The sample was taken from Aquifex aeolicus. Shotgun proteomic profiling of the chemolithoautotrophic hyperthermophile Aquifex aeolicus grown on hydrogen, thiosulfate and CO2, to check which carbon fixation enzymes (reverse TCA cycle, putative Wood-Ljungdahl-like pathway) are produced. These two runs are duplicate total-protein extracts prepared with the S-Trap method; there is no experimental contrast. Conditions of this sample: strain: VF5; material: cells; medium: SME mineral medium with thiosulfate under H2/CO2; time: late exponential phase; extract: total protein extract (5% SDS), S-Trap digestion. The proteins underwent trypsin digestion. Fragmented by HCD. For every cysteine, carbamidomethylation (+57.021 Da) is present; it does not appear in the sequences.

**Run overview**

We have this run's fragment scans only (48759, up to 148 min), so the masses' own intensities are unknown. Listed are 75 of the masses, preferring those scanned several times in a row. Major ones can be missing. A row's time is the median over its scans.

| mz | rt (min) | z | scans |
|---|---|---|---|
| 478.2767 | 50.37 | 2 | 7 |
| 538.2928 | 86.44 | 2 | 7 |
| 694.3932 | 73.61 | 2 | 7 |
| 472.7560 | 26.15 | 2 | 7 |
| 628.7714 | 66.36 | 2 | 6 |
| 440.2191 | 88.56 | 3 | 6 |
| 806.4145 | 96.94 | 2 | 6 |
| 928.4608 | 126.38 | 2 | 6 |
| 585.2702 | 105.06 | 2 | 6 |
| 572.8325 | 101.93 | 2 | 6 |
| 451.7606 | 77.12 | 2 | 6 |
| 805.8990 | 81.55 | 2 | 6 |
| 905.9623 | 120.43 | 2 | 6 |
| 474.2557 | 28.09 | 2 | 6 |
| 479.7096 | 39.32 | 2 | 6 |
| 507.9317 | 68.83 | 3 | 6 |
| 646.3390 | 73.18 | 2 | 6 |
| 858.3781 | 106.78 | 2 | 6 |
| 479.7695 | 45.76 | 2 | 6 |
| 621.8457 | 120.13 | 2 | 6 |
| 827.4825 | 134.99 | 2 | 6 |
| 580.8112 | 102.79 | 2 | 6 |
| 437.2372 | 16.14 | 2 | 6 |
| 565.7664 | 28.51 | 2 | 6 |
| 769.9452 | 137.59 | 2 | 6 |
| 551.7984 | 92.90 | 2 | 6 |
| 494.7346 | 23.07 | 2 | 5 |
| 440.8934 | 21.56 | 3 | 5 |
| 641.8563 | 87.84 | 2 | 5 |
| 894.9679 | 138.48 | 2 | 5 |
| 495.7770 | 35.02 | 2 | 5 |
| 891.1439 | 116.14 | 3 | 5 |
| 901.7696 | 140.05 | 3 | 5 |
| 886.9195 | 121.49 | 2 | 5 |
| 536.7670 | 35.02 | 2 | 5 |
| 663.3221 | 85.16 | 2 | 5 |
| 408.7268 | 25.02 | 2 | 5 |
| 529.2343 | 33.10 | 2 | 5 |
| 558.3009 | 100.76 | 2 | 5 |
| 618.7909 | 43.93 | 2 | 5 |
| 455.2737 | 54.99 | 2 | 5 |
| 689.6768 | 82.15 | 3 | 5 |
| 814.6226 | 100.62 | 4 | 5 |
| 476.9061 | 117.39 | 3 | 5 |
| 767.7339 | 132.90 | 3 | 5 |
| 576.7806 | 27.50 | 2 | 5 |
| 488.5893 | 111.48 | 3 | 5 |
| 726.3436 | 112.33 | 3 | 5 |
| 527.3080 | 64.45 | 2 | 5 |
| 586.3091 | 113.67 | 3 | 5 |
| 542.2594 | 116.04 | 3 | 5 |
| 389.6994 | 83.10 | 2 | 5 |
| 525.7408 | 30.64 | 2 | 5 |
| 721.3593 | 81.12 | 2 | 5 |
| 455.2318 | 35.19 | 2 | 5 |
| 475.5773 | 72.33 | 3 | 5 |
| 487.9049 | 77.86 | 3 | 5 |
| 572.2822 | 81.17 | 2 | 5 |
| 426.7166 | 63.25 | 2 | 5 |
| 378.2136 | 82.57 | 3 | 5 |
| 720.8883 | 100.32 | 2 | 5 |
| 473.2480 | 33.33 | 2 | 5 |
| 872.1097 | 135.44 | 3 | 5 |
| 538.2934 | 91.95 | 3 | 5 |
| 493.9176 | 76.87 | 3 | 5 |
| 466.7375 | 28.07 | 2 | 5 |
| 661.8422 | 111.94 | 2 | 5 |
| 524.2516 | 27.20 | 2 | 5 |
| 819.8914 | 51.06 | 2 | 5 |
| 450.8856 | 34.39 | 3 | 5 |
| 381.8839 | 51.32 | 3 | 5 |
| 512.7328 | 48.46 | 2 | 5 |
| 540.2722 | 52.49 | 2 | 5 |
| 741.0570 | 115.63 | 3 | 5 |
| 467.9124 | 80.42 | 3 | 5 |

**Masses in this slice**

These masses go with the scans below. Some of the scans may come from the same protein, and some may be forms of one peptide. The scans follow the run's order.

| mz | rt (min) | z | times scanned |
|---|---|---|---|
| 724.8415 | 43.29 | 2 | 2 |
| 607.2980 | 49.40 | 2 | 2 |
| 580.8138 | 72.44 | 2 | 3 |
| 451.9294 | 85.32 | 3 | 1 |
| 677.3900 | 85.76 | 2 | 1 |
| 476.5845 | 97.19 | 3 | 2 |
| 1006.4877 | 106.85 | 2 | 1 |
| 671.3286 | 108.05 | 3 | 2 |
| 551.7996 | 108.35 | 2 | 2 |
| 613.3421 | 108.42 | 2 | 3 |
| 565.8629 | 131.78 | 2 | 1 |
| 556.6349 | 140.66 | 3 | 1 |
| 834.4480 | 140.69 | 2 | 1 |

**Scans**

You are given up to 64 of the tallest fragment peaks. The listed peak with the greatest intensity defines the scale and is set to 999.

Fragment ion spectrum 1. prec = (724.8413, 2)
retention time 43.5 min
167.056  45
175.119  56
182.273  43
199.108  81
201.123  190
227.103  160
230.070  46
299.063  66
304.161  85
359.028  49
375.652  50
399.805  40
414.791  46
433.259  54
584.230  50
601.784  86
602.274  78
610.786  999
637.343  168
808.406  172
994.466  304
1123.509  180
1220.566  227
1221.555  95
Peak annotations: y1+ 175.12; y2+ 304.16; y5+ 637.34; y7+ 808.41; y9+ 994.47; y10+ 1123.51; y11+ 1220.57; y11++ 610.79; y11-H2O++ 601.78; y11-NH3++ 602.27; a2+ 201.12; int PE-CO 199.11; int PE 227.10; int PEGEGN 584.23
Proposed sequence: DLPEGEGNPHVER (very high, 99%)
From: Ribosome-binding ATPase YchF (ychF, O66865)

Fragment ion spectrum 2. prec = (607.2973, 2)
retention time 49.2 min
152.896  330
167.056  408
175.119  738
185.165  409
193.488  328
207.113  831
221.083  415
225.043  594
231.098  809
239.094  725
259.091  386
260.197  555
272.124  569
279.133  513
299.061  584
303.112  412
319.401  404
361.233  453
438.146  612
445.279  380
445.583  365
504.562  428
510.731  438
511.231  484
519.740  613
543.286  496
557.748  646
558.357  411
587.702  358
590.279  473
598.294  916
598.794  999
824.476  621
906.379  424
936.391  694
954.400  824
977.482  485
Peak annotations: y2+ 260.20; y4+ 445.28; y5+ 558.36; y7+ 824.48; b2+ 259.09; b8+ 954.40; b8-H2O+ 936.39; a2+ 231.10; precursor-H2O++ 598.29; precursor-NH3++ 598.79; int MEHL 511.23
Proposed sequence: EEMEHLNALK (very high, 98%)
From: Ribosome-binding ATPase YchF (ychF, O66865)

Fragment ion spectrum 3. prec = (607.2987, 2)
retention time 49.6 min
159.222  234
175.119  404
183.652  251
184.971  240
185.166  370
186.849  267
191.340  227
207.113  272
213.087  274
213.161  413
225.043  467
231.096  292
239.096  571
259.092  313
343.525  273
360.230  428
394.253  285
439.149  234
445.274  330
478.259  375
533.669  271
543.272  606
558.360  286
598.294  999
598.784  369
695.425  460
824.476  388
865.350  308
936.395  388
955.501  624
Same precursor as scan 2 and at about the same time. The peaks in common include that scan's b2+, y4+, y5+ and y7+.
Peak annotations: y4+ 445.27; y5+ 558.36; y6+ 695.43; y7+ 824.48; y8+ 955.50; y8++ 478.26; b2+ 259.09; b7-H2O+ 865.35; b8-H2O+ 936.40; a2+ 231.10; precursor-H2O++ 598.29; precursor-NH3++ 598.78
Proposed sequence: EEMEHLNALK (very high, 99%)
From: Ribosome-binding ATPase YchF (ychF, O66865)

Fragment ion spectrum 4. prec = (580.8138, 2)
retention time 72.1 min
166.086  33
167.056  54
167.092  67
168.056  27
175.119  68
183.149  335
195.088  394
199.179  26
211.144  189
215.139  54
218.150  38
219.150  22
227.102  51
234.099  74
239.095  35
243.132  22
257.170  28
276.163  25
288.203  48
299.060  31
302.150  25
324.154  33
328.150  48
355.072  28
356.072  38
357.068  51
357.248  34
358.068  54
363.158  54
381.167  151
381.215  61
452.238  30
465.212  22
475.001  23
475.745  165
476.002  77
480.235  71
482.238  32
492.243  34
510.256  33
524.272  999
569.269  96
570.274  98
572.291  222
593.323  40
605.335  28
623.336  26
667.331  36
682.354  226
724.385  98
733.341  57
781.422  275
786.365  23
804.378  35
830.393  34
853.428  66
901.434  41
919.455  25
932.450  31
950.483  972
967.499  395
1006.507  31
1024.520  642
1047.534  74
Peak annotations: y2+ 218.15; y3+ 381.22; y4+ 510.26; y5+ 623.34; y6+ 724.39; y7+ 853.43; y8+ 950.48; y8++ 475.75; y9+ 1047.53; y9++ 524.27; b2+ 211.14; y4-H2O+ 492.24; y5-H2O+ 605.34; a2+ 183.15; int TL 215.14; int PE 227.10; int LE 243.13; int PPE 324.15; int PET 328.15; int PETLE 570.27; int PPETLE 667.33; int PETLEY 733.34
Proposed sequence: LPPETLEYAK (very high, 99%)
From: Ribosome-binding ATPase YchF (ychF, O66865)
Probable co-eluting peptide: HGWVLSYGSR [z=2] - y1+ 175.12; b2+ 195.09; b3+ 381.17; b4+ 480.24; y4+ 482.24; y5+ 569.27; b5+ 593.32; y6+ 682.35; y7+ 781.42; y8+ 967.50; y9+ 1024.52

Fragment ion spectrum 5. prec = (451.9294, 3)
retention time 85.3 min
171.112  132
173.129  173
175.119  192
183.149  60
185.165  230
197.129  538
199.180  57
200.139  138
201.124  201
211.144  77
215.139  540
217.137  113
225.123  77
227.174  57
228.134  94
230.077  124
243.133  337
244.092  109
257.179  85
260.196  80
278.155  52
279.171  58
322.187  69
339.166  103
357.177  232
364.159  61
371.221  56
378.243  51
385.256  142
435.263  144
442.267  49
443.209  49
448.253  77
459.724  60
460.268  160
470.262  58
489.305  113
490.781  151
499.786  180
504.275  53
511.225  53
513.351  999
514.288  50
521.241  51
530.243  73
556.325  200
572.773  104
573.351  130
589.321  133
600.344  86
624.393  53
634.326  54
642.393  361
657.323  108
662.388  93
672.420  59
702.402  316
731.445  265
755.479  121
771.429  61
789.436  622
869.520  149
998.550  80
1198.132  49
Peak annotations: y4+ 513.35; y4++ 257.18; y5+ 642.39; y6+ 755.48; y6++ 378.24; y7+ 869.52; y7++ 435.26; y8++ 499.79; y9++ 556.33; y9+++ 371.22; b2+ 243.13; y3-NH3++ 200.14; y8-H2O++ 490.78; b2-H2O+ 225.12; a2+ 215.14; int LEN-H2O 339.17; int LEN 357.18; int ILEN 470.26
Proposed sequence: EILENLEPIRK (very high, 99%)
From: Ribosome-binding ATPase YchF (ychF, O66865)

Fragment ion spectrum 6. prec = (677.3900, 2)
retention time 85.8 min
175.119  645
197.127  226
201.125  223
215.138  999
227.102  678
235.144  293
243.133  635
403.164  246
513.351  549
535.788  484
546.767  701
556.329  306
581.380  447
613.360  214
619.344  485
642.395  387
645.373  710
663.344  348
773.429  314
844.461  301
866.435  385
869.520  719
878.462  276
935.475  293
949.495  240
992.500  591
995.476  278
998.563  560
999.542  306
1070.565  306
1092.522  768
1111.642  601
Same neutral mass as scan 5, at another charge and at about the same time. Shared peaks include scan 5's b2+, y4+, y5+, y7+ and y9++.
Peak annotations: y4+ 513.35; y5+ 642.40; y7+ 869.52; y8+ 998.56; y9+ 1111.64; y9++ 556.33; b2+ 243.13; a2+ 215.14
Proposed sequence: EILENLEPIRK (very high, 99%)
From: Ribosome-binding ATPase YchF (ychF, O66865)

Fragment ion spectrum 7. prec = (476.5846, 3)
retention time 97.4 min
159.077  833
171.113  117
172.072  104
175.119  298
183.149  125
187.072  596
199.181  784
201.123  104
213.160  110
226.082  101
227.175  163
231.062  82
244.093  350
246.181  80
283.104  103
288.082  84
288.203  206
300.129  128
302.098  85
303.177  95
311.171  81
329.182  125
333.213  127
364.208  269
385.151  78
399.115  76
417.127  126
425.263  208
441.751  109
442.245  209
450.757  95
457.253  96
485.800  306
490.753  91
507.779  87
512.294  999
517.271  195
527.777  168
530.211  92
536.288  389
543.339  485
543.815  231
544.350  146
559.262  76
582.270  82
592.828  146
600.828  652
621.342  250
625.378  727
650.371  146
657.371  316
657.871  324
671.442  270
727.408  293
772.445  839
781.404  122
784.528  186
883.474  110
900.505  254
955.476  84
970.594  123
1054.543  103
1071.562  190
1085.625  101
Peak annotations: y1+ 175.12; y2+ 288.20; y3+ 425.26; y4+ 512.29; y5+ 625.38; y6+ 772.45; y7+ 900.51; y7++ 450.76; y8++ 507.78; y9+ 1071.56; y9++ 536.29; y10++ 592.83; y11++ 621.34; b2+ 187.07; b3+ 244.09; y7-NH3+ 883.47; y7-H2O++ 441.75; y7-NH3++ 442.25; y9-NH3+ 1054.54; y9-NH3++ 527.78; b3-H2O+ 226.08; a2+ 159.08; int GL 171.11; int GN 172.07; int LS 201.12; int GNQ 300.13
Proposed sequence: GEGLGNQFLSHIR (very high, 99%)
From: Ribosome-binding ATPase YchF (ychF, O66865)

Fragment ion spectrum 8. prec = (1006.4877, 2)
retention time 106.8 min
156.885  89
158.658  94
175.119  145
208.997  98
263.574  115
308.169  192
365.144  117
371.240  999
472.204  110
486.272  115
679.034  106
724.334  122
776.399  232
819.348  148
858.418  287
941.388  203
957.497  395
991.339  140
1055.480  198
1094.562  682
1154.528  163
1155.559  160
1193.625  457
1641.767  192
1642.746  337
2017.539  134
Peak annotations: y1+ 175.12; y3+ 371.24; y4+ 486.27; y8+ 858.42; y9+ 957.50; y10+ 1094.56; y11+ 1193.63; b7+ 819.35; b9+ 1055.48; b10+ 1154.53; int DENI 472.20
Proposed sequence: AFEDENIVHVEGSVDPVR (high, 90%)
From: Ribosome-binding ATPase YchF (ychF, O66865)

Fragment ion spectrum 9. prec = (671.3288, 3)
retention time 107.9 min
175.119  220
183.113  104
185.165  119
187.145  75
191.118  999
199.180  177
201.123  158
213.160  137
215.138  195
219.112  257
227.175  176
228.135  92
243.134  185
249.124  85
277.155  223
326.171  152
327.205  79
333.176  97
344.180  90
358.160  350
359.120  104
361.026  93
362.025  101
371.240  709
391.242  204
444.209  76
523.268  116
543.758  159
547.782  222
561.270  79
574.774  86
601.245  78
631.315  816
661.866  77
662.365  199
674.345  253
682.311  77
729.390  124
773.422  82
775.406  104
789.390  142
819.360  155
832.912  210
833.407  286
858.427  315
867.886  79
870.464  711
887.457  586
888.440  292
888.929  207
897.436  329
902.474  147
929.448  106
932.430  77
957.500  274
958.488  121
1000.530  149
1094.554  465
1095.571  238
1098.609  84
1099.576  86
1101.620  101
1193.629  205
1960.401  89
The same neutral mass as scan 8, in a different charge state. The peaks in common include that scan's b7+, y1+, y3+, y8+, y9+, y10+ and y11+.
Peak annotations: y1+ 175.12; y3+ 371.24; y7+ 729.39; y8+ 858.43; y9+ 957.50; y10+ 1094.55; y10++ 547.78; y11+ 1193.63; y14++ 775.41; y15++ 832.91; y16++ 897.44; b2+ 219.11; b7+ 819.36; y16-H2O++ 888.44; y16-NH3++ 888.93; a2+ 191.12; int NIV 327.21; int DEN 359.12; y15++ M+1 833.41
Proposed sequence: AFEDENIVHVEGSVDPVR (very high, 99%)
From: Ribosome-binding ATPase YchF (ychF, O66865)

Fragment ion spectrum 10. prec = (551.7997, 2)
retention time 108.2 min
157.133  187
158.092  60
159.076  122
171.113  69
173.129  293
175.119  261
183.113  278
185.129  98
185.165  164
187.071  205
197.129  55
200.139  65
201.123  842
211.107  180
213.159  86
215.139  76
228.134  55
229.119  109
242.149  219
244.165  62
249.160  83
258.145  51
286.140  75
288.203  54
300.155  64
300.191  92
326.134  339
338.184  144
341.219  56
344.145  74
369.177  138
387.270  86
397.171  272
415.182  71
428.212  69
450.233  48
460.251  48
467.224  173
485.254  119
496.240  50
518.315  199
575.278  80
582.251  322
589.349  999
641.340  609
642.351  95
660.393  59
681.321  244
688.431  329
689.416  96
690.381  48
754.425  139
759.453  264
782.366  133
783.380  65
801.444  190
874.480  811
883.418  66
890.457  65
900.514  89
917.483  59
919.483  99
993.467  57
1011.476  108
Peak annotations: y1+ 175.12; y2+ 288.20; y3+ 387.27; y4+ 518.32; y5+ 589.35; y7+ 759.45; y8+ 874.48; b2+ 229.12; b3+ 344.15; b4+ 415.18; y1-NH3+ 158.09; b2-H2O+ 211.11; b3-H2O+ 326.13; b4-H2O+ 397.17; b5-H2O+ 496.24; a2+ 201.12; int AV 171.11; int VL-CO 185.17; int VL 213.16; int AVA 242.15; int VDA 286.14
Proposed sequence: EVDAVAMVLR (very high, 99%)
From: Ribosome-binding ATPase YchF (ychF, O66865)
Probable co-eluting peptide: GEIQVIGATTVDEYR [z=3] - b2+ 187.07; b3+ 300.16; y2+ 338.18; b4+ 428.21; y3+ 467.22; y4+ 582.25; y5+ 681.32; y6+ 782.37; y7+ 883.42; y9+ 1011.48

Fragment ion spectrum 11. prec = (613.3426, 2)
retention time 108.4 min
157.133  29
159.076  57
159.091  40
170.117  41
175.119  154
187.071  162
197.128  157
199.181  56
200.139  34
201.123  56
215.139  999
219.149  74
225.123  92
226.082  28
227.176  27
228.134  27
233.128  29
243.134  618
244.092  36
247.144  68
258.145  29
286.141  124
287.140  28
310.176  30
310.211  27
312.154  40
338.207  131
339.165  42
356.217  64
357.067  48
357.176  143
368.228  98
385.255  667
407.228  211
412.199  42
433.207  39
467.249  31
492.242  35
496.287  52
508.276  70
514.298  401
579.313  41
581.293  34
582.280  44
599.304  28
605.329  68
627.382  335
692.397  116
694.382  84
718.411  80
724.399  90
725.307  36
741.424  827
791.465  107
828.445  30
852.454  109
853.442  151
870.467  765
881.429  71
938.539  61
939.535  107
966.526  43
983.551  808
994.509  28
Against scan 6, the neutral mass is about 128.09 Da lighter. Shared peaks include scan 6's b2+. Moved by the same mass: scan 6's y4+ to 385.26 (y3+ here), y5+ to 514.30 (y4+ here), y7+ to 741.42 (y6+ here), y8+ to 870.47 (y7+ here), y9+ to 983.55 (y8+ here).
Peak annotations: y1+ 175.12; y3+ 385.26; y4+ 514.30; y5+ 627.38; y6+ 741.42; y7+ 870.47; y8+ 983.55; b2+ 243.13; b3+ 356.22; b5+ 599.30; y3-NH3+ 368.23; y4-H2O+ 496.29; y6-NH3+ 724.40; y7-H2O+ 852.45; y7-NH3+ 853.44; y8-NH3+ 966.53; b2-H2O+ 225.12; b3-H2O+ 338.21; b4-H2O+ 467.25; b5-H2O+ 581.29; b5-NH3+ 582.28; b6-H2O+ 694.38; a2+ 215.14; int IL-CO 199.18; int NL-CO 200.14; int EN-H2O 226.08; int IL 227.18; int NL 228.13; int EN 244.09; int LEN-H2O 339.17; int LEN 357.18
Proposed sequence: EILENLEPIR (very high, 99%)
From: Ribosome-binding ATPase YchF (ychF, O66865)

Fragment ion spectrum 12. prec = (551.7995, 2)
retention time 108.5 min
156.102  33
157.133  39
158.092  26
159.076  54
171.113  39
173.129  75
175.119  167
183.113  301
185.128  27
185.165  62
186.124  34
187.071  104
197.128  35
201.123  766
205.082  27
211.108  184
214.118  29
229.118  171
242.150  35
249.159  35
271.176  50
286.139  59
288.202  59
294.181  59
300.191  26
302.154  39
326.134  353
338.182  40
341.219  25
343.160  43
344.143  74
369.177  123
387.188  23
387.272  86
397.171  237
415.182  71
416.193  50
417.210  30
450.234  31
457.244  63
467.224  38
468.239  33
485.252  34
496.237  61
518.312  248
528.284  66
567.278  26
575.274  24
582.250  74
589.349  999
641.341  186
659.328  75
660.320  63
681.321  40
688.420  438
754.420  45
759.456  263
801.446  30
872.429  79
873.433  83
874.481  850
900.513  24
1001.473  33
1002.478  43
The same precursor as scan 10 and at about the same time. Recurring here: scan 10's b4+, y1+, y2+, y3+, y4+, y5+, y7+ and y8+.
Peak annotations: y1+ 175.12; y2+ 288.20; y3+ 387.27; y4+ 518.31; y5+ 589.35; y6+ 688.42; y7+ 759.46; y8+ 874.48; b2+ 229.12; b3+ 344.14; b4+ 415.18; y1-NH3+ 158.09; y2-NH3+ 271.18; b2-H2O+ 211.11; b3-H2O+ 326.13; b4-H2O+ 397.17; b5-H2O+ 496.24; b6-H2O+ 567.28; a2+ 201.12; a4+ 387.19; int DA-CO 159.08; int AV 171.11; int DA 187.07; int AVA 242.15; int VDA 286.14; int VAM 302.15
Proposed sequence: EVDAVAMVLR (very high, 99%)
From: Ribosome-binding ATPase YchF (ychF, O66865)
Probable co-eluting peptide: VENVMAYFK [z=2] - y2+ 294.18; b3+ 343.16; y3+ 457.24; y4+ 528.28; y7+ 872.43; y8+ 1001.47

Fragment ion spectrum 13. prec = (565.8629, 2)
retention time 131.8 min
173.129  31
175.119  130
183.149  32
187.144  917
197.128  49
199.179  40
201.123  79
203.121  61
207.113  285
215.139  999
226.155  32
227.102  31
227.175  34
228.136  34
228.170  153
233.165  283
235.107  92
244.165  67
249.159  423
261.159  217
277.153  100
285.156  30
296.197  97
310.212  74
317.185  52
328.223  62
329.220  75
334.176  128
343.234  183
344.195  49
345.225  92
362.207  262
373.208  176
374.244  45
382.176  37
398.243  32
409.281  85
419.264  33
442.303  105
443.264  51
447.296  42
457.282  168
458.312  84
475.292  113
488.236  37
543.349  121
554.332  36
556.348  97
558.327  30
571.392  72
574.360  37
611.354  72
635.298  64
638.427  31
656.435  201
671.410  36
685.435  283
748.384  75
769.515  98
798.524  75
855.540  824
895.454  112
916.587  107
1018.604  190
Peak annotations: y3+ 343.23; y4+ 442.30; y5+ 543.35; y6+ 656.44; y7+ 769.52; b2+ 215.14; b3+ 362.21; b4+ 475.29; b8+ 916.59; y6-H2O+ 638.43; b2-H2O+ 197.13; b3-H2O+ 344.20; b4-H2O+ 457.28; b6-H2O+ 671.41; a2+ 187.14; a4+ 447.30; int LLT-H2O 310.21; int LLT 328.22; int TVK 329.22; int LFL 374.24
Proposed sequence: TLFLLTVKPV (very high, 99%)
From: Ribosome-binding ATPase YchF (ychF, O66865)

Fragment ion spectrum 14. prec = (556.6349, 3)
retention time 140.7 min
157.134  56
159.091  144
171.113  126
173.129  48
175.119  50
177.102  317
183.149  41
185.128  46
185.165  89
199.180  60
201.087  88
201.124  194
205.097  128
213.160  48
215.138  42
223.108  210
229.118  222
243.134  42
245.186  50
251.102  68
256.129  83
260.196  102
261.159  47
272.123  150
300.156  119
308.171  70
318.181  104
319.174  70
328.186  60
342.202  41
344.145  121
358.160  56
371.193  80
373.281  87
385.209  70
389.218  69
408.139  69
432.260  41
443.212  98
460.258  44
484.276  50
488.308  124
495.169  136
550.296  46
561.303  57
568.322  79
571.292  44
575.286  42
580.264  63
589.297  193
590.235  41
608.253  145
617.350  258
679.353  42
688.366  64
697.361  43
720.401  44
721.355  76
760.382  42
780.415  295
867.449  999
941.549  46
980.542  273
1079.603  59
Peak annotations: y2+ 260.20; y3+ 373.28; y4+ 488.31; y5+ 617.35; y6+ 780.42; y7+ 867.45; y9+ 1079.60; b2+ 205.10; b3+ 318.18; b4+ 389.22; b5+ 460.26; b6+ 589.30; b7+ 688.37; b6-H2O+ 571.29; a2+ 177.10; a5+ 432.26; a6+ 561.30; int IA-CO 157.13; int IS-CO 173.13; int IA 185.13; int VI-CO 185.17; int AE 201.09; int IS 201.12; int VI 213.16; int SY-CO 223.11; int EV 229.12; int SY 251.10; int FI 261.16; int AAE 272.12; int AEV 300.16; int EVI 342.20; int EDL 358.16; int AAEV 371.19; int IAAE 385.21; int YED 408.14; int SYED 495.17
Proposed sequence: GFIAAEVISYEDLIK (very high, 99%)
From: Ribosome-binding ATPase YchF (ychF, O66865)

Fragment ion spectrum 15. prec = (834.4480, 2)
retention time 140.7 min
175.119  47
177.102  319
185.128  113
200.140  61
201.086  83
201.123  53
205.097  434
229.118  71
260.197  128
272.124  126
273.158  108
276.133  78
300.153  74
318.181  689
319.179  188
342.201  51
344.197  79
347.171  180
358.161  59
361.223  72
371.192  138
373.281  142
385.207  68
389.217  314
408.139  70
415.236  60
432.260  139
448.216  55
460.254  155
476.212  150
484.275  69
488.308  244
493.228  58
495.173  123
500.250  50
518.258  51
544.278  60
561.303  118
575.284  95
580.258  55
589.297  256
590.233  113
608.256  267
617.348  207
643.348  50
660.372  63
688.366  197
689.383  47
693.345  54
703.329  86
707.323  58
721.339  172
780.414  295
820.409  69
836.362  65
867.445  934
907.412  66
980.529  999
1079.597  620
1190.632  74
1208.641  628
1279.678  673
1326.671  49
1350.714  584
The same neutral mass as scan 14, at another charge and at about the same time. The peaks in common include scan 14's b7+, y2+, y3+, y4+, y5+, y6+, y7+ and y9+.
Peak annotations: y2+ 260.20; y3+ 373.28; y4+ 488.31; y5+ 617.35; y6+ 780.41; y7+ 867.45; y8+ 980.53; y9+ 1079.60; y10+ 1208.64; y11+ 1279.68; y12+ 1350.71; b2+ 205.10; b3+ 318.18; b4+ 389.22; b5+ 460.25; b6+ 589.30; b7+ 688.37; y10-H2O+ 1190.63; a2+ 177.10; a4+ 361.22; a5+ 432.26; a6+ 561.30; a7+ 660.37; int IA 185.13; int AE 201.09; int IS 201.12; int EV 229.12; int AAE 272.12; int AEV 300.15; int EVI 342.20; int EDL 358.16; int AAEV 371.19; int IAAE 385.21; int YED 408.14; int ISYE 493.23; int SYED 495.17
Proposed sequence: GFIAAEVISYEDLIK (very high, 99%)
From: Ribosome-binding ATPase YchF (ychF, O66865)

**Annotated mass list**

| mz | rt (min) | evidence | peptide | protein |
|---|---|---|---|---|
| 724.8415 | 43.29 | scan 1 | DLPEGEGNPHVER | ychF |
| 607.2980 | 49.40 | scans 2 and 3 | EEMEHLNALK | ychF |
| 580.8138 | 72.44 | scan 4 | LPPETLEYAK | ychF |
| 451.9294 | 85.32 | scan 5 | EILENLEPIRK | ychF |
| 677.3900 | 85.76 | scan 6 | EILENLEPIRK | ychF |
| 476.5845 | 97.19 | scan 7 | GEGLGNQFLSHIR | ychF |
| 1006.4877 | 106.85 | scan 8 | AFEDENIVHVEGSVDPVR | ychF |
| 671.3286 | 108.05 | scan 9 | AFEDENIVHVEGSVDPVR | ychF |
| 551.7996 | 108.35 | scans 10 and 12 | EVDAVAMVLR | ychF |
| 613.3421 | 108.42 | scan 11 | EILENLEPIR | ychF |
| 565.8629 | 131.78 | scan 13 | TLFLLTVKPV | ychF |
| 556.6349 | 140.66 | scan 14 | GFIAAEVISYEDLIK | ychF |
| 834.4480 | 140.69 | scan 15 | GFIAAEVISYEDLIK | ychF |

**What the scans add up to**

- Scans 1, 2, 3, 4, 5, 6, 7, 8, 9, 10, 11, 12, 13, 14 and 15: 10 peptides of Ribosome-binding ATPase YchF (ychF, O66865). These scans cover residues 84-124, 161-181, 186-195, 197-206, 216-228 and 322-336 of its 370 residues.